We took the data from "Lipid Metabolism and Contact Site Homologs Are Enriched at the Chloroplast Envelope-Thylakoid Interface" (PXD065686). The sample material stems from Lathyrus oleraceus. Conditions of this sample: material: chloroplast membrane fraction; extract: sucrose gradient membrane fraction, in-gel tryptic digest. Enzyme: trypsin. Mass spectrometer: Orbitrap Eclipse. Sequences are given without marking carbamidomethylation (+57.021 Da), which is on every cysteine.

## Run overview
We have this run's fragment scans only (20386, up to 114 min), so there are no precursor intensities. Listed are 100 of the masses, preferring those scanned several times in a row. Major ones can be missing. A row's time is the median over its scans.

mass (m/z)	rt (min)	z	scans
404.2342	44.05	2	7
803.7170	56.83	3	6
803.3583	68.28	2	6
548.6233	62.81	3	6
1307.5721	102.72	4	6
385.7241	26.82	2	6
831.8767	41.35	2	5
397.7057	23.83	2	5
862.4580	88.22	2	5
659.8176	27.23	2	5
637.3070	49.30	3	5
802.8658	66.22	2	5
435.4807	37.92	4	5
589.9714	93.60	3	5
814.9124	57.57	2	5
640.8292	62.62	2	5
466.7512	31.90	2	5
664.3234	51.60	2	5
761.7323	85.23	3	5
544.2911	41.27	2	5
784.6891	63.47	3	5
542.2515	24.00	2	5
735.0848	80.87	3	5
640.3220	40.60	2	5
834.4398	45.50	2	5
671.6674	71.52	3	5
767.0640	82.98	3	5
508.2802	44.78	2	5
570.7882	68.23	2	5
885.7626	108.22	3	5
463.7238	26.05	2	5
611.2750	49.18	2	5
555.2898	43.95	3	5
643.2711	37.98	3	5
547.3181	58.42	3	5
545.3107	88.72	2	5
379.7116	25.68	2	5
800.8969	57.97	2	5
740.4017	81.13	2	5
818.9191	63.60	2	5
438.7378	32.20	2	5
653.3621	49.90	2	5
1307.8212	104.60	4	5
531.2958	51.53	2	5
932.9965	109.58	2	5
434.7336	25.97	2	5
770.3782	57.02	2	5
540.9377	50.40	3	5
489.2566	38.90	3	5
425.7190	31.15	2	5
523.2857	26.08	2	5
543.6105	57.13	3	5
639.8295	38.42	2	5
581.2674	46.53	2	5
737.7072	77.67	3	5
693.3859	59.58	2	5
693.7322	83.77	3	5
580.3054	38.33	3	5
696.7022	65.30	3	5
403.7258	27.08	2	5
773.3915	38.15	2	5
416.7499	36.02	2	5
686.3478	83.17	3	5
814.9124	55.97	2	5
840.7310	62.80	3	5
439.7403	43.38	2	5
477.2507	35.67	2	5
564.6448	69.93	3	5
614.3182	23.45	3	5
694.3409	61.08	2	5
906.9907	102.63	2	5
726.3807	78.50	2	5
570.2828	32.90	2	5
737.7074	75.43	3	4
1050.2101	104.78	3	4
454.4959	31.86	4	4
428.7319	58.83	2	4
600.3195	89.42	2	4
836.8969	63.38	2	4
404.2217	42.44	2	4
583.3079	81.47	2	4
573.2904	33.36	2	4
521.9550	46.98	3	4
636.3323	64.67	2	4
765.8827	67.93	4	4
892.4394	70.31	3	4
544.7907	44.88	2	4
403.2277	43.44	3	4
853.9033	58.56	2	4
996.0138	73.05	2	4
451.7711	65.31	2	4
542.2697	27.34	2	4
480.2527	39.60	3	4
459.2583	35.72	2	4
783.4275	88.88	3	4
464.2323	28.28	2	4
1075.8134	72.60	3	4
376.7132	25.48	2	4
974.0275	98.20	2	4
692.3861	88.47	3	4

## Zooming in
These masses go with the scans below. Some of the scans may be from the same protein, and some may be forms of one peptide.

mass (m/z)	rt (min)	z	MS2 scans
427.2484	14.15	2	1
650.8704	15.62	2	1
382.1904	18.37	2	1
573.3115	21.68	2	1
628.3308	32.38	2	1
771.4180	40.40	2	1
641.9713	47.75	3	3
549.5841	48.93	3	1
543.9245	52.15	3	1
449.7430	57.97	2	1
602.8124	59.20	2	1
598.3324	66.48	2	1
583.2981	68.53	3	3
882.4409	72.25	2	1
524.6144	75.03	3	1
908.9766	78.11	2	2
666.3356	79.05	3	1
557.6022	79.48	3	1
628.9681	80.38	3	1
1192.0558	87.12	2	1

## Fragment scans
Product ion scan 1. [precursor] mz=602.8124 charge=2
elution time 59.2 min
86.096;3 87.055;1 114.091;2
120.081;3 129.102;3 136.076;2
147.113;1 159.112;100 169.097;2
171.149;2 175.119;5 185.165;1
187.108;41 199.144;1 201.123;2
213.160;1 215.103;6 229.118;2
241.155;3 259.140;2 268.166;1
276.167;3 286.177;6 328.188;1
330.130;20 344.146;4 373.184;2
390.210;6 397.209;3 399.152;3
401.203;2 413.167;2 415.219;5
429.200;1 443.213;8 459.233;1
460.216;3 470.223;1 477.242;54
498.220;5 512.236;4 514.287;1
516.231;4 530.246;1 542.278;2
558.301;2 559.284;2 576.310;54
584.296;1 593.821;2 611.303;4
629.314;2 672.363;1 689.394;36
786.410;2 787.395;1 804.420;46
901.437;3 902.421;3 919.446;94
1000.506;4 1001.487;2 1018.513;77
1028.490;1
Assignment: SVVDN[+0.9840]LVSNTR
Posterior probability: 0.99
Identified fragments:
| m/z | ion |
|---|---|
| 175.119 | y1 |
| 276.167 | y2 |
| 390.210 | y3 |
| 477.242 | y4 |
| 576.310 | y5 |
| 689.394 | y6 |
| 804.420 | y7 |
| 919.446 | y8 |
| 1018.513 | y9 |
| 187.108 | b2 |
| 286.177 | b3 |
| 401.203 | b4 |
| 516.231 | b5 |
| 629.314 | b6 |
| 259.140 | y2-NH3 |
| 373.184 | y3-NH3 |
| 459.233 | y4-H2O |
| 460.216 | y4-NH3 |
| 558.301 | y5-H2O |
| 559.284 | y5-NH3 |
| 672.363 | y6-NH3 |
| 786.410 | y7-H2O |
| 787.395 | y7-NH3 |
| 901.437 | y8-H2O |
| 902.421 | y8-NH3 |
| 1000.506 | y9-H2O |
| 1001.487 | y9-NH3 |
| 169.097 | b2-H2O |
| 268.166 | b3-H2O |
| 498.220 | b5-H2O |
| 611.303 | b6-H2O |
| 159.112 | a2 |
| 171.149 | int(VV-CO) |
| 185.165 | int(LV-CO) |
| 199.144 | int(VV) |
| 201.123 | int(N[+0.9840]L-CO) |
| 213.160 | int(LV) |
| 215.103 | int(VD) |
| 229.118 | int(N[+0.9840]L) |
| 328.188 | int(N[+0.9840]LV) |
| 330.130 | int(VDN[+0.9840]) |
| 344.146 | int(DN[+0.9840]L) |
| 415.219 | int(N[+0.9840]LVS) |
| 429.200 | int(VVDN[+0.9840]) |
| 443.213 | int(VDN[+0.9840]L) |
| 86.096 | imm. L/I |
| 87.055 | imm. N |

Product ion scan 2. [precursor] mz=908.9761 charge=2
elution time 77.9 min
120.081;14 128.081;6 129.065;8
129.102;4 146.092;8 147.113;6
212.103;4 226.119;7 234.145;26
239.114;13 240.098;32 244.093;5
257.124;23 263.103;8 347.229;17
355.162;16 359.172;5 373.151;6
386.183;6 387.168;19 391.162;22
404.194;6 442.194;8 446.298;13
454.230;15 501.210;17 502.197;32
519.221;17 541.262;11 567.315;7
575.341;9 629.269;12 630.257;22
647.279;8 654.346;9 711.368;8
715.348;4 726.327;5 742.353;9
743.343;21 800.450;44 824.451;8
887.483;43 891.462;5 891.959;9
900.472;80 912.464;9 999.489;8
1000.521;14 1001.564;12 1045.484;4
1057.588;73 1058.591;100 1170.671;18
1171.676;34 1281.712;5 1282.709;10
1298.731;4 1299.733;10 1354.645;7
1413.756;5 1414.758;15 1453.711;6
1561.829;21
Assignment: QQFDQIGLSPQEVISK
Posterior probability: 0.99
Identified fragments:
| m/z | ion |
|---|---|
| 147.113 | y1 |
| 234.145 | y2 |
| 347.229 | y3 |
| 446.298 | y4 |
| 575.341 | y5 |
| 800.450 | y7 |
| 887.483 | y8 |
| 1057.588 | y10 |
| 1170.671 | y11 |
| 1298.731 | y12 |
| 1413.756 | y13 |
| 257.124 | b2 |
| 404.194 | b3 |
| 519.221 | b4 |
| 647.279 | b5 |
| 129.102 | y1-H2O |
| 1281.712 | y12-NH3 |
| 239.114 | b2-H2O |
| 240.098 | b2-NH3 |
| 386.183 | b3-H2O |
| 387.168 | b3-NH3 |
| 501.210 | b4-H2O |
| 502.197 | b4-NH3 |
| 629.269 | b5-H2O |
| 630.257 | b5-NH3 |
| 742.353 | b6-H2O |
| 743.343 | b6-NH3 |
| 912.464 | b8-H2O |
| 999.489 | b9-H2O |
| 226.119 | int(PQ) |
| 244.093 | int(DQ) |
| 263.103 | int(FD) |
| 355.162 | int(PQE) |
| 391.162 | int(QFD) |
| 442.194 | int(SPQE) |
| 454.230 | int(PQEV) |
| 567.315 | int(PQEVI) |
| 654.346 | int(PQEVIS) |
| 120.081 | imm. F |

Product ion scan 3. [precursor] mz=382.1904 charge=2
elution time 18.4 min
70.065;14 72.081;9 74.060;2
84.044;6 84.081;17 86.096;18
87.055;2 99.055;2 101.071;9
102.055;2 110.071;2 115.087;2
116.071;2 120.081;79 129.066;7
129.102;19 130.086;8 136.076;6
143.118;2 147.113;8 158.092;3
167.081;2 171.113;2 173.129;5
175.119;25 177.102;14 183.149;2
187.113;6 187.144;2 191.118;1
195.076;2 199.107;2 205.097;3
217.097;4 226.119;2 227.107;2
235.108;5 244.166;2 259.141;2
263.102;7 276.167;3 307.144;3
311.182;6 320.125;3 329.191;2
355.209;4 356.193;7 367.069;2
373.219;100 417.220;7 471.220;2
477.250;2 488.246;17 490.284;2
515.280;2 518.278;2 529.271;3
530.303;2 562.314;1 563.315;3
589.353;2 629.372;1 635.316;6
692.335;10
Assignment: AGFDPTR
Posterior probability: 0.99
Identified fragments:
| m/z | ion |
|---|---|
| 175.119 | y1 |
| 276.167 | y2 |
| 373.219 | y3 |
| 488.246 | y4 |
| 635.316 | y5 |
| 692.335 | y6 |
| 129.066 | b2 |
| 158.092 | y1-NH3 |
| 259.141 | y2-NH3 |
| 355.209 | y3-H2O |
| 356.193 | y3-NH3 |
| 471.220 | y4-NH3 |
| 101.071 | a2 |
| 171.113 | int(PT-CO) |
| 177.102 | int(GF-CO) |
| 199.107 | int(PT) |
| 205.097 | int(GF) |
| 235.108 | int(FD-CO) |
| 263.102 | int(FD) |
| 320.125 | int(GFD) |
| 70.065 | imm. P |
| 74.060 | imm. T |
| 120.081 | imm. F |

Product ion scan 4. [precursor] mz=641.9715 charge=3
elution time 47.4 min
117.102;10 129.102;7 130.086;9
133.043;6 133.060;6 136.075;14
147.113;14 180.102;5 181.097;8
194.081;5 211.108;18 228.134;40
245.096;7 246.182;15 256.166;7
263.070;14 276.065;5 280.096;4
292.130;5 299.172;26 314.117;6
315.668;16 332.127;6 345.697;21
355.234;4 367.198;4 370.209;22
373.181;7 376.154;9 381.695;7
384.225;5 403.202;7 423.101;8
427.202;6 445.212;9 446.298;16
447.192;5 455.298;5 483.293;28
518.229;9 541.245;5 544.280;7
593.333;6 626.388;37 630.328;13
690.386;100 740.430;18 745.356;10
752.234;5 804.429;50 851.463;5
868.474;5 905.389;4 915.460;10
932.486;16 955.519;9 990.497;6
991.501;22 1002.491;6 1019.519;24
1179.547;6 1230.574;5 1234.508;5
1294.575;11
Assignment: VQAAIM[+15.9949]DCSQNPM[+15.9949]SIVK
Posterior probability: 0.99
Identified fragments:
| m/z | ion |
|---|---|
| 147.113 | y1 |
| 246.182 | y2 |
| 446.298 | y4 |
| 593.333 | y5 |
| 690.386 | y6 |
| 345.697 | y6^2 |
| 804.429 | y7 |
| 932.486 | y8 |
| 1019.519 | y9 |
| 1179.547 | y10 |
| 1294.575 | y11 |
| 228.134 | b2 |
| 299.172 | b3 |
| 370.209 | b4 |
| 483.293 | b5 |
| 630.328 | b6 |
| 745.356 | b7 |
| 905.389 | b8 |
| 129.102 | y1-H2O |
| 130.086 | y1-NH3 |
| 626.388 | y6-CH4SO |
| 740.430 | y7-CH4SO |
| 915.460 | y8-NH3 |
| 955.519 | y9-CH4SO |
| 1002.491 | y9-NH3 |
| 1230.574 | y11-CH4SO |
| 211.108 | b2-NH3 |
| 455.298 | a5 |
| 245.096 | int(PM[+15.9949]) |
| 256.166 | int(AAI) |
| 263.070 | int(M[+15.9949]D) |
| 276.065 | int(DC) |
| 314.117 | int(PM[+15.9949]S-H2O) |
| 332.127 | int(PM[+15.9949]S) |
| 376.154 | int(IM[+15.9949]D) |
| 384.225 | int(QAAI) |
| 403.202 | int(AAIM[+15.9949]) |
| 423.101 | int(M[+15.9949]DC) |
| 445.212 | int(PM[+15.9949]SI) |
| 447.192 | int(AIM[+15.9949]D) |
| 544.280 | int(PM[+15.9949]SIV) |
| 133.043 | imm. C(cam) |

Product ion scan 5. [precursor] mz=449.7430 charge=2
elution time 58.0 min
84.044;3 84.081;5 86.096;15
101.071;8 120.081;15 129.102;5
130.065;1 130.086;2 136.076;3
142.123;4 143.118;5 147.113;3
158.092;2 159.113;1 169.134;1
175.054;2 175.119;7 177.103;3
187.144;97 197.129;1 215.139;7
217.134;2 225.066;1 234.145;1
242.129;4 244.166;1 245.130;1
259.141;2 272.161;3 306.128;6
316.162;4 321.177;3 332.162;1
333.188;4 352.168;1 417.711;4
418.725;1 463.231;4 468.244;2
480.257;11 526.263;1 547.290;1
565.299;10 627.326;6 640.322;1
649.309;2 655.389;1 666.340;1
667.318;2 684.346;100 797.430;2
Assignment: TIGFFGTR
Posterior probability: 0.99
Identified fragments:
| m/z | ion |
|---|---|
| 175.119 | y1 |
| 333.188 | y3 |
| 480.257 | y4 |
| 627.326 | y5 |
| 684.346 | y6 |
| 797.430 | y7 |
| 215.139 | b2 |
| 272.161 | b3 |
| 158.092 | y1-NH3 |
| 259.141 | y2-NH3 |
| 316.162 | y3-NH3 |
| 463.231 | y4-NH3 |
| 666.340 | y6-H2O |
| 667.318 | y6-NH3 |
| 197.129 | b2-H2O |
| 187.144 | a2 |
| 244.166 | a3 |
| 352.168 | int(GFF) |
| 86.096 | imm. L/I |
| 120.081 | imm. F |

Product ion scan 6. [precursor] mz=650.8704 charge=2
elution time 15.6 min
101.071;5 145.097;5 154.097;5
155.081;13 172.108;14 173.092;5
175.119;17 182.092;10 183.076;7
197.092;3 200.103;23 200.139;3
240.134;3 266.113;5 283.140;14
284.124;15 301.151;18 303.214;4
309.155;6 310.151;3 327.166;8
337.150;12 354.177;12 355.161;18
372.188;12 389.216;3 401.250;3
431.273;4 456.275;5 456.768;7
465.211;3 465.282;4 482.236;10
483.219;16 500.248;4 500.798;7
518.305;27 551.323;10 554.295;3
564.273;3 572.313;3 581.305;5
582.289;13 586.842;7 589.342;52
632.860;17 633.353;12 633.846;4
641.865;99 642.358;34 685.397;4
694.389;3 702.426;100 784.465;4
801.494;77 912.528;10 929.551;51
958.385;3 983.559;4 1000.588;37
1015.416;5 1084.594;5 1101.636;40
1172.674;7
Assignment: QATAQVLASQKR
Posterior probability: 0.99
Identified fragments:
| m/z | ion |
|---|---|
| 175.119 | y1 |
| 303.214 | y2 |
| 431.273 | y3 |
| 518.305 | y4 |
| 589.342 | y5 |
| 702.426 | y6 |
| 801.494 | y7 |
| 401.250 | y7^2 |
| 929.551 | y8 |
| 465.282 | y8^2 |
| 1000.588 | y9 |
| 500.798 | y9^2 |
| 1101.636 | y10 |
| 551.323 | y10^2 |
| 1172.674 | y11 |
| 586.842 | y11^2 |
| 200.103 | b2 |
| 301.151 | b3 |
| 372.188 | b4 |
| 500.248 | b5 |
| 572.313 | y5-NH3 |
| 685.397 | y6-NH3 |
| 784.465 | y7-NH3 |
| 912.528 | y8-NH3 |
| 456.275 | y8-H2O^2 |
| 456.768 | y8-NH3^2 |
| 983.559 | y9-NH3 |
| 182.092 | b2-H2O |
| 183.076 | b2-NH3 |
| 283.140 | b3-H2O |
| 284.124 | b3-NH3 |
| 354.177 | b4-H2O |
| 355.161 | b4-NH3 |
| 482.236 | b5-H2O |
| 483.219 | b5-NH3 |
| 581.305 | b6-H2O |
| 582.289 | b6-NH3 |
| 694.389 | b7-H2O |
| 101.071 | a1 |
| 172.108 | a2 |
| 641.865 | prec-H2O^2 |
| 642.358 | prec-NH3^2 |
| 145.097 | int(AT-CO) |
| 155.081 | int(AT-H2O) |
| 173.092 | int(AT) |

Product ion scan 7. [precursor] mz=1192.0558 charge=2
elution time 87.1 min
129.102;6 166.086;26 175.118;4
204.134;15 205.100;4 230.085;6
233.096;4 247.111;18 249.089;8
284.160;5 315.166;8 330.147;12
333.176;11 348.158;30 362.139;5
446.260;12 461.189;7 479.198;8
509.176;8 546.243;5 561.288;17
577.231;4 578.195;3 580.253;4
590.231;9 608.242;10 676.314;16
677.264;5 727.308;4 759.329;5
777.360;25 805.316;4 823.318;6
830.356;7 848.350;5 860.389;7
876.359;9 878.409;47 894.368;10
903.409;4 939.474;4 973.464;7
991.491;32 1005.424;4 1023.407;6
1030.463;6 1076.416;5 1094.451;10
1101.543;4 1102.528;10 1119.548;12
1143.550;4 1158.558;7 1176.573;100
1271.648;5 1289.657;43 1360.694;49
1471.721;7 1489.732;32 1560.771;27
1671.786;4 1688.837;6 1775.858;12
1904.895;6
Assignment: VM[+15.9949]TMESQAEALGQLTTDDLEGK
Posterior probability: 0.99
Identified fragments:
| m/z | ion |
|---|---|
| 204.134 | y2 |
| 333.176 | y3 |
| 446.260 | y4 |
| 561.288 | y5 |
| 676.314 | y6 |
| 777.360 | y7 |
| 878.409 | y8 |
| 991.491 | y9 |
| 1119.548 | y10 |
| 1176.573 | y11 |
| 1289.657 | y12 |
| 1360.694 | y13 |
| 1489.732 | y14 |
| 1560.771 | y15 |
| 1688.837 | y16 |
| 1775.858 | y17 |
| 1904.895 | y18 |
| 247.111 | b2 |
| 348.158 | b3 |
| 479.198 | b4 |
| 608.242 | b5 |
| 894.368 | b8 |
| 1023.407 | b9 |
| 1094.451 | b10 |
| 129.102 | y1-H2O |
| 315.166 | y3-H2O |
| 1101.543 | y10-H2O |
| 1102.528 | y10-NH3 |
| 1158.558 | y11-H2O |
| 1271.648 | y12-H2O |
| 1471.721 | y14-H2O |
| 284.160 | b3-CH4SO |
| 330.147 | b3-H2O |
| 461.189 | b4-H2O |
| 590.231 | b5-H2O |
| 677.264 | b6-H2O |
| 759.329 | b7-CH4SO |
| 805.316 | b7-H2O |
| 876.359 | b8-H2O |
| 205.100 | int(TM-CO) |
| 233.096 | int(TM) |
| 249.089 | int(M[+15.9949]T) |
| 362.139 | int(TME) |
| 509.176 | int(M[+15.9949]TME) |

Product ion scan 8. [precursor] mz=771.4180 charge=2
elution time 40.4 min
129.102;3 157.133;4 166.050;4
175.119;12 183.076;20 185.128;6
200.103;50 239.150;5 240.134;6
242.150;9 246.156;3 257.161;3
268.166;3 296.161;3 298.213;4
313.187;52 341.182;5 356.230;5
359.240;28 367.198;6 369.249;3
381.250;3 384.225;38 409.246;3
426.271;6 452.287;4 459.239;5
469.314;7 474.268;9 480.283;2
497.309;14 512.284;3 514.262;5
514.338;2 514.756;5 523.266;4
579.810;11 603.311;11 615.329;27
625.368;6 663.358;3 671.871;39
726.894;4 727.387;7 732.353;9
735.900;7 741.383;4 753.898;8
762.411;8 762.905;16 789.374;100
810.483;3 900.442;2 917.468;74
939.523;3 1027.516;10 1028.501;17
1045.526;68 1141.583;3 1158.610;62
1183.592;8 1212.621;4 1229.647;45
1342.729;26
Assignment: AQLALQKGEEDLAR
Posterior probability: 0.99
Identified fragments:
| m/z | ion |
|---|---|
| 175.119 | y1 |
| 246.156 | y2 |
| 359.240 | y3 |
| 474.268 | y4 |
| 603.311 | y5 |
| 732.353 | y6 |
| 789.374 | y7 |
| 917.468 | y8 |
| 459.239 | y8^2 |
| 1045.526 | y9 |
| 523.266 | y9^2 |
| 1158.610 | y10 |
| 579.810 | y10^2 |
| 1229.647 | y11 |
| 615.329 | y11^2 |
| 1342.729 | y12 |
| 671.871 | y12^2 |
| 735.900 | y13^2 |
| 200.103 | b2 |
| 313.187 | b3 |
| 384.225 | b4 |
| 497.309 | b5 |
| 625.368 | b6 |
| 810.483 | b8 |
| 939.523 | b9 |
| 1183.592 | b11 |
| 900.442 | y8-NH3 |
| 1027.516 | y9-H2O |
| 1028.501 | y9-NH3 |
| 514.262 | y9-H2O^2 |
| 514.756 | y9-NH3^2 |
| 1141.583 | y10-NH3 |
| 1212.621 | y11-NH3 |
| 663.358 | y12-NH3^2 |
| 726.894 | y13-H2O^2 |
| 727.387 | y13-NH3^2 |
| 183.076 | b2-NH3 |
| 296.161 | b3-NH3 |
| 367.198 | b4-NH3 |
| 480.283 | b5-NH3 |
| 356.230 | a4 |
| 469.314 | a5 |
| 762.411 | prec-H2O^2 |
| 762.905 | prec-NH3^2 |
| 157.133 | int(LA-CO) |
| 185.128 | int(LA) |
| 242.150 | int(QL) |
| 257.161 | int(QK) |
| 298.213 | int(LAL) |
| 426.271 | int(QLAL) |

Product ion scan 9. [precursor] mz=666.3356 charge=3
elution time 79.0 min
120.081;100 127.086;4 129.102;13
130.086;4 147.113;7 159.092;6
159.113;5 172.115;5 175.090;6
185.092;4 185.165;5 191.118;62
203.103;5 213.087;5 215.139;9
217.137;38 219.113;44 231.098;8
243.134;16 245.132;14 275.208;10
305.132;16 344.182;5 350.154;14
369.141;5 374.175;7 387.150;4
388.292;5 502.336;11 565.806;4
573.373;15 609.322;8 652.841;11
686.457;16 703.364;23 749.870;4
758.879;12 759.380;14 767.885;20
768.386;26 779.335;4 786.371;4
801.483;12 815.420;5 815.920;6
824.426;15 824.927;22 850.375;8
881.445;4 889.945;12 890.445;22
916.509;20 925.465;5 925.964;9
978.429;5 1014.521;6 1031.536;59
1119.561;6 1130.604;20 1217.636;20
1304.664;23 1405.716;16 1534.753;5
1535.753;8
Assignment: FAMLETSSVDDDLANLKK
Posterior probability: 0.99
Identified fragments:
| m/z | ion |
|---|---|
| 147.113 | y1 |
| 275.208 | y2 |
| 388.292 | y3 |
| 502.336 | y4 |
| 573.373 | y5 |
| 686.457 | y6 |
| 801.483 | y7 |
| 916.509 | y8 |
| 1031.536 | y9 |
| 1130.604 | y10 |
| 565.806 | y10^2 |
| 1217.636 | y11 |
| 609.322 | y11^2 |
| 1304.664 | y12 |
| 652.841 | y12^2 |
| 1405.716 | y13 |
| 703.364 | y13^2 |
| 1534.753 | y14 |
| 767.885 | y14^2 |
| 824.426 | y15^2 |
| 889.945 | y16^2 |
| 925.465 | y17^2 |
| 219.113 | b2 |
| 350.154 | b3 |
| 129.102 | y1-H2O |
| 130.086 | y1-NH3 |
| 758.879 | y14-H2O^2 |
| 815.420 | y15-H2O^2 |
| 815.920 | y15-NH3^2 |
| 191.118 | a2 |
| 203.103 | int(ET-CO) |
| 213.087 | int(ET-H2O) |
| 215.139 | int(LE-CO) |
| 217.137 | int(ML-CO) |
| 231.098 | int(ET) |
| 243.134 | int(LE) |
| 245.132 | int(ML) |
| 344.182 | int(LET) |
| 374.175 | int(MLE) |
| 120.081 | imm. F |
| 759.380 | y14-H2O^2 isotope |
| 768.386 | y14^2 isotope |
| 824.927 | y15^2 isotope |
| 890.445 | y16^2 isotope |
| 925.964 | y17^2 isotope |
| 1535.753 | y14 isotope |

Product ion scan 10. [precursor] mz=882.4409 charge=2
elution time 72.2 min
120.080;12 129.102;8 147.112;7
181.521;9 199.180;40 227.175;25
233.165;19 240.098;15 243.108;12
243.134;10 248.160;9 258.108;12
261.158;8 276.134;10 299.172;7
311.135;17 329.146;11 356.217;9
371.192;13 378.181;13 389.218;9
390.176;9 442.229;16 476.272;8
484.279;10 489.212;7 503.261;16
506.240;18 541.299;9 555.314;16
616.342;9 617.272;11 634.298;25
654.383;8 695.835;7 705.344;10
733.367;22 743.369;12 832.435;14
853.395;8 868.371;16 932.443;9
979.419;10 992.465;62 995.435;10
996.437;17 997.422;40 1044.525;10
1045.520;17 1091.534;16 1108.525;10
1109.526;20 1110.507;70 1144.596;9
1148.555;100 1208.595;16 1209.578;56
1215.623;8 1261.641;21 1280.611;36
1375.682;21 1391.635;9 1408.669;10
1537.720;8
Assignment: ILEQAVLEM[+31.9898]NDDLTK
Posterior probability: 0.90
Identified fragments:
| m/z | ion |
|---|---|
| 147.112 | y1 |
| 248.160 | y2 |
| 476.272 | y4 |
| 705.344 | y6 |
| 868.371 | y7 |
| 997.422 | y8 |
| 1110.507 | y9 |
| 1209.578 | y10 |
| 1280.611 | y11 |
| 1408.669 | y12 |
| 1537.720 | y13 |
| 227.175 | b2 |
| 356.217 | b3 |
| 484.279 | b4 |
| 555.314 | b5 |
| 654.383 | b6 |
| 129.102 | y1-H2O |
| 979.419 | y8-H2O |
| 1391.635 | y12-NH3 |
| 695.835 | y12-H2O^2 |
| 199.180 | a2 |
| 299.172 | int(QAV) |
| 311.135 | int(EQA-H2O) |
| 329.146 | int(EQA) |
| 371.192 | int(LEQ) |
| 442.229 | int(LEQA) |

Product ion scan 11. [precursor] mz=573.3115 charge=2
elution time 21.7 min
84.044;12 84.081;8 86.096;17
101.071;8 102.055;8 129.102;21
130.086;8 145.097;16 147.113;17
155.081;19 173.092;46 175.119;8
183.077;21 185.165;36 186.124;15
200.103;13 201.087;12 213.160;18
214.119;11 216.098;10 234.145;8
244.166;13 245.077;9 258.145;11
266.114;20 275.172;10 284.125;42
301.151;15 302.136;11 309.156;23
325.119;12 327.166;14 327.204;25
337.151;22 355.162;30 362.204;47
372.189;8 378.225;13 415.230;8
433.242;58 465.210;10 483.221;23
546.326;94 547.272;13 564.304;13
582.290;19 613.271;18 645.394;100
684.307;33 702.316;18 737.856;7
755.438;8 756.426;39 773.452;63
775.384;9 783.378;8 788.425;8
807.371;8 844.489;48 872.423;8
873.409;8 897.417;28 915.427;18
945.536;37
Assignment: Q[+0.9840]ATAQVLASQK
Posterior probability: 0.99
Identified fragments:
| m/z | ion |
|---|---|
| 147.113 | y1 |
| 275.172 | y2 |
| 362.204 | y3 |
| 433.242 | y4 |
| 546.326 | y5 |
| 645.394 | y6 |
| 773.452 | y7 |
| 844.489 | y8 |
| 945.536 | y9 |
| 201.087 | b2 |
| 302.136 | b3 |
| 129.102 | y1-H2O |
| 130.086 | y1-NH3 |
| 258.145 | y2-NH3 |
| 415.230 | y4-H2O |
| 755.438 | y7-H2O |
| 756.426 | y7-NH3 |
| 378.225 | y7-H2O^2 |
| 183.077 | b2-H2O |
| 284.125 | b3-H2O |
| 355.162 | b4-H2O |
| 483.221 | b5-H2O |
| 582.290 | b6-H2O |
| 102.055 | a1 |
| 173.092 | a2 |
| 564.304 | prec-H2O^2 |
| 185.165 | int(VL-CO) |
| 200.103 | int(AQ) |
| 213.160 | int(VL) |
| 216.098 | int(SQ) |
| 301.151 | int(TAQ) |
| 372.189 | int(ATAQ) |
| 84.044 | imm. Q-NH3 |
| 84.081 | imm. K-NH3 |
| 86.096 | imm. L/I |
| 101.071 | imm. Q |

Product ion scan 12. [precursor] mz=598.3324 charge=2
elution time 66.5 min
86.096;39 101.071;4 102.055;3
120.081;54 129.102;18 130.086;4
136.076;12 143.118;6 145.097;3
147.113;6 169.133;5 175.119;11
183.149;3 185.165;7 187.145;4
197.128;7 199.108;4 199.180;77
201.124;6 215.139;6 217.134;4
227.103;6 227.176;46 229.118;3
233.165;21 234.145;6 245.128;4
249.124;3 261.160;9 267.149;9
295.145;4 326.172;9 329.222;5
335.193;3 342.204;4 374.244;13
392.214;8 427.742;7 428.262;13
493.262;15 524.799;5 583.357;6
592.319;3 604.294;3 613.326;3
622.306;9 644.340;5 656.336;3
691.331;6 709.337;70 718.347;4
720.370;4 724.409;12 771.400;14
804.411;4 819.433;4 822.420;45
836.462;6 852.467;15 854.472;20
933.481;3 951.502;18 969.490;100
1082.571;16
Assignment: ILFLSETGTSK
Posterior probability: 0.99
Identified fragments:
| m/z | ion |
|---|---|
| 147.113 | y1 |
| 234.145 | y2 |
| 335.193 | y3 |
| 392.214 | y4 |
| 493.262 | y5 |
| 622.306 | y6 |
| 709.337 | y7 |
| 822.420 | y8 |
| 969.490 | y9 |
| 1082.571 | y10 |
| 227.176 | b2 |
| 374.244 | b3 |
| 129.102 | y1-H2O |
| 130.086 | y1-NH3 |
| 604.294 | y6-H2O |
| 691.331 | y7-H2O |
| 804.411 | y8-H2O |
| 199.180 | a2 |
| 201.124 | int(LS) |
| 233.165 | int(LF-CO) |
| 261.160 | int(LF) |
| 86.096 | imm. L/I |
| 102.055 | imm. E |
| 120.081 | imm. F |

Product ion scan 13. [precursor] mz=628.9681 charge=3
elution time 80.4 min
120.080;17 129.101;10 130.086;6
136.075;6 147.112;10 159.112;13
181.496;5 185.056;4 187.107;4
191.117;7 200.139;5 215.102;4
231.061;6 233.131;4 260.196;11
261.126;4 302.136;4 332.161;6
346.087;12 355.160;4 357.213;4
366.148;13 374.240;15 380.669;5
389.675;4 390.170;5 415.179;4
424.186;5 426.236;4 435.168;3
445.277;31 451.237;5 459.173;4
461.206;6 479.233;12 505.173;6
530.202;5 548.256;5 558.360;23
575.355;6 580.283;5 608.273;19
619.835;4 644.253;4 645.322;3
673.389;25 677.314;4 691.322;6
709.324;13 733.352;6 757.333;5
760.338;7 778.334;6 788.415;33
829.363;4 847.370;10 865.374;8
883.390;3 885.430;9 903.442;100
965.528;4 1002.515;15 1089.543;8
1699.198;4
Assignment: FAM[+15.9949]LETSSVDDDLANLK
Posterior probability: 0.99
Identified fragments:
| m/z | ion |
|---|---|
| 147.112 | y1 |
| 260.196 | y2 |
| 374.240 | y3 |
| 445.277 | y4 |
| 558.360 | y5 |
| 673.389 | y6 |
| 788.415 | y7 |
| 903.442 | y8 |
| 1002.515 | y9 |
| 1089.543 | y10 |
| 366.148 | b3 |
| 479.233 | b4 |
| 608.273 | b5 |
| 709.324 | b6 |
| 883.390 | b8 |
| 129.101 | y1-H2O |
| 130.086 | y1-NH3 |
| 357.213 | y3-NH3 |
| 885.430 | y8-H2O |
| 580.283 | y11-NH3^2 |
| 645.322 | b6-CH4SO |
| 865.374 | b8-H2O |
| 191.117 | a2 |
| 451.237 | a4 |
| 159.112 | int(SV-CO) |
| 187.107 | int(SV) |
| 215.102 | int(VD) |
| 231.061 | int(DD) |
| 233.131 | int(M[+15.9949]L-CO) |
| 261.126 | int(M[+15.9949]L) |
| 302.136 | int(SVD) |
| 332.161 | int(AM[+15.9949]L) |
| 346.087 | int(DDD) |
| 390.170 | int(M[+15.9949]LE) |
| 459.173 | int(DDDL) |
| 461.206 | int(AM[+15.9949]LE) |
| 120.080 | imm. F |

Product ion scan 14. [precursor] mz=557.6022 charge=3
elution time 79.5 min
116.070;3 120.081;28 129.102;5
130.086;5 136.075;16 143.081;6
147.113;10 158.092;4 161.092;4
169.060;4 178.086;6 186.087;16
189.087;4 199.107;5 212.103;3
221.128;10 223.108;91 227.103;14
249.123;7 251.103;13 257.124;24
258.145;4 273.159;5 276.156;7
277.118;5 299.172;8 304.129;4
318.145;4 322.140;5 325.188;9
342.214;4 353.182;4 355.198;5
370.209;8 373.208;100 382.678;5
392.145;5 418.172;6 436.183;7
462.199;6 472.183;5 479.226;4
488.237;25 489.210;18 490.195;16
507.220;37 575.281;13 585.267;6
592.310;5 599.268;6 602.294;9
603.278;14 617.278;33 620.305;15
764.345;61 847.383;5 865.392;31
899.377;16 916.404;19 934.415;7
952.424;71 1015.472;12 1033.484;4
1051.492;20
Assignment: SYANALVSTFEDPEK
Posterior probability: 0.99
Identified fragments:
| m/z | ion |
|---|---|
| 147.113 | y1 |
| 276.156 | y2 |
| 373.208 | y3 |
| 488.237 | y4 |
| 617.278 | y5 |
| 764.345 | y6 |
| 382.678 | y6^2 |
| 865.392 | y7 |
| 952.424 | y8 |
| 1051.492 | y9 |
| 251.103 | b2 |
| 322.140 | b3 |
| 436.183 | b4 |
| 507.220 | b5 |
| 620.305 | b6 |
| 129.102 | y1-H2O |
| 130.086 | y1-NH3 |
| 258.145 | y2-H2O |
| 355.198 | y3-H2O |
| 599.268 | y5-H2O |
| 847.383 | y7-H2O |
| 934.415 | y8-H2O |
| 1033.484 | y9-H2O |
| 304.129 | b3-H2O |
| 418.172 | b4-H2O |
| 489.210 | b5-H2O |
| 490.195 | b5-NH3 |
| 602.294 | b6-H2O |
| 603.278 | b6-NH3 |
| 223.108 | a2 |
| 479.226 | a5 |
| 592.310 | a6 |
| 158.092 | int(AN-CO) |
| 161.092 | int(ST-CO) |
| 186.087 | int(AN) |
| 189.087 | int(ST) |
| 199.107 | int(PE-CO) |
| 221.128 | int(TF-CO) |
| 227.103 | int(PE) |
| 249.123 | int(TF) |
| 257.124 | int(ANA) |
| 277.118 | int(FE) |
| 299.172 | int(NAL) |
| 370.209 | int(ANAL) |
| 392.145 | int(FED) |
| 120.081 | imm. F |
| 136.075 | imm. Y |

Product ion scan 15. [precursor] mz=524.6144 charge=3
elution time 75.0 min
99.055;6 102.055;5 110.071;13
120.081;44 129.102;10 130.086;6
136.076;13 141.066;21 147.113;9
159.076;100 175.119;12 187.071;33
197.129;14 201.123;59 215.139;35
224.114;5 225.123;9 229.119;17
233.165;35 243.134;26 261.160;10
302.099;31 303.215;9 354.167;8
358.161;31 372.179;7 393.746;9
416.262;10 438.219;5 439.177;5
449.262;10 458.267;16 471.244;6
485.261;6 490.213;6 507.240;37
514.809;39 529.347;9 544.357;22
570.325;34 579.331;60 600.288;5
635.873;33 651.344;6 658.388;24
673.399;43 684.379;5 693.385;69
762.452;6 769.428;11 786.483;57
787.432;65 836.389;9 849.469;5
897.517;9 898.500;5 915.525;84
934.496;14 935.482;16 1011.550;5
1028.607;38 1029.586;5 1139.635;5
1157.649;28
Assignment: DADIEIELEQLRK
Posterior probability: 0.99
Identified fragments:
| m/z | ion |
|---|---|
| 147.113 | y1 |
| 303.215 | y2 |
| 544.357 | y4 |
| 673.399 | y5 |
| 786.483 | y6 |
| 393.746 | y6^2 |
| 915.525 | y7 |
| 458.267 | y7^2 |
| 1028.607 | y8 |
| 514.809 | y8^2 |
| 1157.649 | y9 |
| 579.331 | y9^2 |
| 635.873 | y10^2 |
| 693.385 | y11^2 |
| 187.071 | b2 |
| 302.099 | b3 |
| 129.102 | y1-H2O |
| 130.086 | y1-NH3 |
| 897.517 | y7-H2O |
| 898.500 | y7-NH3 |
| 449.262 | y7-H2O^2 |
| 1139.635 | y9-H2O |
| 570.325 | y9-H2O^2 |
| 684.379 | y11-H2O^2 |
| 159.076 | a2 |
| 201.123 | int(DI-CO) |
| 215.139 | int(IE-CO) |
| 225.123 | int(IE-H2O) |
| 229.119 | int(DI) |
| 243.134 | int(IE) |
| 354.167 | int(EIE-H2O) |
| 358.161 | int(DIE) |
| 372.179 | int(EIE) |
| 471.244 | int(DIEI) |
| 485.261 | int(IEIE) |
| 102.055 | imm. E |

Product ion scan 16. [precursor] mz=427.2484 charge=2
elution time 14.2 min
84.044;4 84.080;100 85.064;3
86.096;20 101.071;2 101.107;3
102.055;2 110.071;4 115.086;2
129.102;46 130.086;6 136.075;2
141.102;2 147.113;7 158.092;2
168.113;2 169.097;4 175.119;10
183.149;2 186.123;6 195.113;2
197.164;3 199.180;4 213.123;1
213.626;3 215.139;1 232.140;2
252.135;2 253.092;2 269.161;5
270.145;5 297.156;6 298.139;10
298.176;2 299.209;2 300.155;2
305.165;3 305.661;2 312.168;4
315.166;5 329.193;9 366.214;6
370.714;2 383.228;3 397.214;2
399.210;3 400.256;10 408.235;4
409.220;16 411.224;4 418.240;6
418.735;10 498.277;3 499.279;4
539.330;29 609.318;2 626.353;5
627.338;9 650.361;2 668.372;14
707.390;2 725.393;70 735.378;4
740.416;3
Assignment: KGELPPGR
Posterior probability: 0.99
Identified fragments:
| m/z | ion |
|---|---|
| 175.119 | y1 |
| 232.140 | y2 |
| 329.193 | y3 |
| 213.626 | y4^2 |
| 539.330 | y5 |
| 668.372 | y6 |
| 725.393 | y7 |
| 186.123 | b2 |
| 315.166 | b3 |
| 158.092 | y1-NH3 |
| 312.168 | y3-NH3 |
| 408.235 | y4-H2O |
| 409.220 | y4-NH3 |
| 650.361 | y6-H2O |
| 168.113 | b2-H2O |
| 169.097 | b2-NH3 |
| 297.156 | b3-H2O |
| 298.139 | b3-NH3 |
| 411.224 | b4-NH3 |
| 101.107 | a1 |
| 418.240 | prec-H2O^2 |
| 418.735 | prec-NH3^2 |
| 195.113 | int(PP) |
| 252.135 | int(PPG) |
| 300.155 | int(GEL) |
| 84.044 | imm. E-H2O |
| 84.080 | imm. K-NH3 |
| 86.096 | imm. L/I |
| 102.055 | imm. E |

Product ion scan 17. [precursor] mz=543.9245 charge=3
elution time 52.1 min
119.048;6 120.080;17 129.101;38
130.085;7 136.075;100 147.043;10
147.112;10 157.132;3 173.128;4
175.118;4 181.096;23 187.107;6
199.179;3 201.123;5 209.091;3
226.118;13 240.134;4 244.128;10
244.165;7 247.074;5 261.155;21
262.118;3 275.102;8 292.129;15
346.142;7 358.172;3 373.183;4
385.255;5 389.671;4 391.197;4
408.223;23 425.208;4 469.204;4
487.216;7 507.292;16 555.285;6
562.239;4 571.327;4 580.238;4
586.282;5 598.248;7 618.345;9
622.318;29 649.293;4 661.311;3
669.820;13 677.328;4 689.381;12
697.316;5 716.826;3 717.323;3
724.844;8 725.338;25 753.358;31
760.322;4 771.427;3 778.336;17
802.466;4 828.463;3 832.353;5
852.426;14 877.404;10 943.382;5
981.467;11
Assignment: YQNDKEVMDVFNK
Posterior probability: 0.99
Identified fragments:
| m/z | ion |
|---|---|
| 147.112 | y1 |
| 261.155 | y2 |
| 408.223 | y3 |
| 507.292 | y4 |
| 622.318 | y5 |
| 753.358 | y6 |
| 852.426 | y7 |
| 981.467 | y8 |
| 555.285 | y9^2 |
| 669.820 | y11^2 |
| 292.129 | b2 |
| 649.293 | b5 |
| 778.336 | b6 |
| 389.671 | b6^2 |
| 877.404 | b7 |
| 562.239 | b9^2 |
| 129.101 | y1-H2O |
| 130.085 | y1-NH3 |
| 244.128 | y2-NH3 |
| 391.197 | y3-NH3 |
| 661.311 | y11-NH3^2 |
| 724.844 | y12-H2O^2 |
| 725.338 | y12-NH3^2 |
| 275.102 | b2-NH3 |
| 760.322 | b6-H2O |
| 247.074 | int(MD) |
| 262.118 | int(FN) |
| 346.142 | int(VMD) |
| 358.172 | int(NDK) |
| 487.216 | int(NDKE) |
| 120.080 | imm. F |
| 136.075 | imm. Y |

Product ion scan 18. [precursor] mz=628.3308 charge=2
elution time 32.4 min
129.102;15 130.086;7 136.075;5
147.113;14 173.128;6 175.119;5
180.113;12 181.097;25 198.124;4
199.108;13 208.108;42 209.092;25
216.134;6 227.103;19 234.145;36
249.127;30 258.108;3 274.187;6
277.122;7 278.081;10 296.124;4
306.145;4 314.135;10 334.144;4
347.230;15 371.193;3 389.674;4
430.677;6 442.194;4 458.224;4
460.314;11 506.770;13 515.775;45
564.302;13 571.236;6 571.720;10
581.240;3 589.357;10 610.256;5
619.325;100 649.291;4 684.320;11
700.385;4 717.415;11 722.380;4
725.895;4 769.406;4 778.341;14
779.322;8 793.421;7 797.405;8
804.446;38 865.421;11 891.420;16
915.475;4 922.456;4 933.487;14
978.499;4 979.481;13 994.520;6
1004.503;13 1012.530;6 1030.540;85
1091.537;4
Assignment: QPPESQELLSK
Posterior probability: 0.99
Identified fragments:
| m/z | ion |
|---|---|
| 147.113 | y1 |
| 234.145 | y2 |
| 347.230 | y3 |
| 460.314 | y4 |
| 589.357 | y5 |
| 717.415 | y6 |
| 804.446 | y7 |
| 933.487 | y8 |
| 1030.540 | y9 |
| 515.775 | y9^2 |
| 564.302 | y10^2 |
| 129.102 | y1-H2O |
| 130.086 | y1-NH3 |
| 216.134 | y2-H2O |
| 700.385 | y6-NH3 |
| 915.475 | y8-H2O |
| 1012.530 | y9-H2O |
| 506.770 | y9-H2O^2 |
| 208.108 | b2-H2O |
| 209.092 | b2-NH3 |
| 306.145 | b3-NH3 |
| 649.291 | b6-H2O |
| 778.341 | b7-H2O |
| 779.322 | b7-NH3 |
| 891.420 | b8-H2O |
| 1004.503 | b9-H2O |
| 1091.537 | b10-H2O |
| 198.124 | a2 |
| 619.325 | prec-H2O^2 |
| 199.108 | int(PE-CO) |
| 227.103 | int(PE) |
| 258.108 | int(QE) |
| 296.124 | int(PES-H2O) |
| 314.135 | int(PES) |
| 371.193 | int(QEL) |
| 442.194 | int(PESQ) |
| 458.224 | int(SQEL) |
| 571.236 | int(PESQE) |
| 684.320 | int(PESQEL) |

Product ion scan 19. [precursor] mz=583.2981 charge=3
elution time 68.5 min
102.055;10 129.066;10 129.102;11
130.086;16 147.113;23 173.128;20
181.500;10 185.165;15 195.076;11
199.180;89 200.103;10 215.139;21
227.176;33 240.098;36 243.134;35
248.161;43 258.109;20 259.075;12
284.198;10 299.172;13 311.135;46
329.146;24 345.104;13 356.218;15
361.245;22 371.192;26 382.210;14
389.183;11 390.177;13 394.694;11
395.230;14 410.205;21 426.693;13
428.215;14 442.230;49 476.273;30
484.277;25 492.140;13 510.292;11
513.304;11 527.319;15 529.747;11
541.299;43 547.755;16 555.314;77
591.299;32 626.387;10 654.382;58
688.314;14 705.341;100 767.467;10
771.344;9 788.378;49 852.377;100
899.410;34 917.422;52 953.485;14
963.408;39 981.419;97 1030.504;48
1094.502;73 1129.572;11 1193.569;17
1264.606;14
Compared with scan 10, the neutral mass is about 15.99 Da lighter. The peaks in common include that scan's b3, b4, b5, b6, y1, y2, y4 and y6. Shifted by that mass: that scan's y7 to 852.377, y8 to 981.419, y9 to 1094.502, y10 to 1193.569, y11 to 1264.606.
Assignment: ILEQAVLEM[+15.9949]NDDLTK
Posterior probability: 0.99
Identified fragments:
| m/z | ion |
|---|---|
| 147.113 | y1 |
| 248.161 | y2 |
| 361.245 | y3 |
| 476.273 | y4 |
| 591.299 | y5 |
| 705.341 | y6 |
| 852.377 | y7 |
| 426.693 | y7^2 |
| 981.419 | y8 |
| 1094.502 | y9 |
| 547.755 | y9^2 |
| 1193.569 | y10 |
| 1264.606 | y11 |
| 227.176 | b2 |
| 356.218 | b3 |
| 484.277 | b4 |
| 555.314 | b5 |
| 654.382 | b6 |
| 767.467 | b7 |
| 129.102 | y1-H2O |
| 130.086 | y1-NH3 |
| 688.314 | y6-NH3 |
| 788.378 | y7-CH4SO |
| 394.694 | y7-CH4SO^2 |
| 917.422 | y8-CH4SO |
| 963.408 | y8-H2O |
| 1030.504 | y9-CH4SO |
| 1129.572 | y10-CH4SO |
| 199.180 | a2 |
| 527.319 | a5 |
| 626.387 | a6 |
| 200.103 | int(QA) |
| 215.139 | int(LT) |
| 240.098 | int(EQ-H2O) |
| 243.134 | int(LE) |
| 258.109 | int(EQ) |
| 284.198 | int(AVL) |
| 299.172 | int(QAV) |
| 311.135 | int(EQA-H2O) |
| 329.146 | int(EQA) |
| 345.104 | int(NDD) |
| 371.192 | int(LEQ) |
| 428.215 | int(EQAV) |
| 442.230 | int(LEQA) |
| 492.140 | int(M[+15.9949]NDD) |
| 102.055 | imm. E |

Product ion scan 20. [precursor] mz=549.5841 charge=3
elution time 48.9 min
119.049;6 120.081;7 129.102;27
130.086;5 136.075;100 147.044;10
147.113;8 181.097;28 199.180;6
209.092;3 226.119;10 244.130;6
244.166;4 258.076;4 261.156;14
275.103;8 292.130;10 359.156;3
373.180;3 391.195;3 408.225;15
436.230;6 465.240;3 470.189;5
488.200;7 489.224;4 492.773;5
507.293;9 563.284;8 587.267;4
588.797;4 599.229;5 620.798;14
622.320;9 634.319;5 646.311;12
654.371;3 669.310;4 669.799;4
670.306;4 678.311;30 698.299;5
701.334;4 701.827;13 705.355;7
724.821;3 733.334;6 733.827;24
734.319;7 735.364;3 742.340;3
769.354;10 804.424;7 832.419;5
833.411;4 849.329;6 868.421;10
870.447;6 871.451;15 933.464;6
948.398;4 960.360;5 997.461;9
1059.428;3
Compared with scan 17, this peptide measures about 16.98 Da heavier. The peaks in common include that scan's b2, y1, y2, y3, y4 and y5. Moved by the same mass, divided by the ion's charge: that scan's y11^2 to 678.311.
Assignment: YQN[+0.9840]DKEVM[+15.9949]DVFNK
Posterior probability: 0.99
Identified fragments:
| m/z | ion |
|---|---|
| 147.113 | y1 |
| 261.156 | y2 |
| 408.225 | y3 |
| 507.293 | y4 |
| 622.320 | y5 |
| 769.354 | y6 |
| 868.421 | y7 |
| 997.461 | y8 |
| 563.284 | y9^2 |
| 620.798 | y10^2 |
| 678.311 | y11^2 |
| 742.340 | y12^2 |
| 292.130 | b2 |
| 129.102 | y1-H2O |
| 130.086 | y1-NH3 |
| 244.130 | y2-NH3 |
| 391.195 | y3-NH3 |
| 705.355 | y6-CH4SO |
| 804.424 | y7-CH4SO |
| 933.464 | y8-CH4SO |
| 588.797 | y10-CH4SO^2 |
| 646.311 | y11-CH4SO^2 |
| 669.310 | y11-H2O^2 |
| 669.799 | y11-NH3^2 |
| 733.334 | y12-H2O^2 |
| 733.827 | y12-NH3^2 |
| 275.103 | b2-NH3 |
| 359.156 | int(N[+0.9840]DK) |
| 488.200 | int(N[+0.9840]DKE) |
| 120.081 | imm. F |
| 136.075 | imm. Y |
| 670.306 | y11-NH3^2 isotope |

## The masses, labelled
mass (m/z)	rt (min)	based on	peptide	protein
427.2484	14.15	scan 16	KGELPPGR	VIPP1
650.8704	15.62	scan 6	QATAQVLASQKR	VIPP1
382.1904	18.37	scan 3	AGFDPTR	diaminopimelate decarboxylase (A0A9D5BCC6)
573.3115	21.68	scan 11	Q[+0.9840]ATAQVLASQK	VIPP1
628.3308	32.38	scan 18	QPPESQELLSK	Uncharacterized protein (A0A9D4X7F9)
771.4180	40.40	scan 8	AQLALQKGEEDLAR	VIPP1
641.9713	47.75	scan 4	VQAAIM[+15.9949]DCSQNPM[+15.9949]SIVK	TIC40
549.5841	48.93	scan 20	YQN[+0.9840]DKEVM[+15.9949]DVFNK	TIC40
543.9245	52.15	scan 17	YQNDKEVMDVFNK	TIC40
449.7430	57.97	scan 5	TIGFFGTR	Uncharacterized protein (A0A9D4X7F9)
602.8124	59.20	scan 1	SVVDN[+0.9840]LVSNTR	VIPP1
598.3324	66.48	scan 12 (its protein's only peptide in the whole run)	ILFLSETGTSK	tRNA 4-demethylwyosine synthase (AdoMet-dependent) (A0A9D4W1X3) (rests on one peptide)
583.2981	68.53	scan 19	ILEQAVLEM[+15.9949]NDDLTK	VIPP1
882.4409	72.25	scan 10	ILEQAVLEM[+31.9898]NDDLTK	VIPP1
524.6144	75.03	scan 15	DADIEIELEQLRK	VIPP1
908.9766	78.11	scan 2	QQFDQIGLSPQEVISK	TIC40
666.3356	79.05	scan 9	FAMLETSSVDDDLANLKK	VIPP1
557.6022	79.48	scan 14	SYANALVSTFEDPEK	VIPP1
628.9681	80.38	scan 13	FAM[+15.9949]LETSSVDDDLANLK	VIPP1
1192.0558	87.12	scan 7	VM[+15.9949]TMESQAEALGQLTTDDLEGK	VIPP1

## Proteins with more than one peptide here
- Scans 1, 6, 7, 8, 9, 10, 11, 13, 14, 15, 16 and 19: 11 peptides of Membrane-associated protein VIPP1, chloroplastic (VIPP1, Q03943). These scans cover residues 73-102, 105-116, 135-148, 173-183, 235-274, 282-289 and 306-318 of its 323 residues.
- Scans 2, 4, 17 and 20: 3 peptides of Protein TIC 40, chloroplastic (TIC40, Q8GT66). These scans cover residues 364-379 and 395-424 of its 436 residues.
- Scans 5 and 18: 2 peptides of Uncharacterized protein (KIW84_040005, A0A9D4X7F9). These scans cover residues 179-186 and 246-256 of its 320 residues.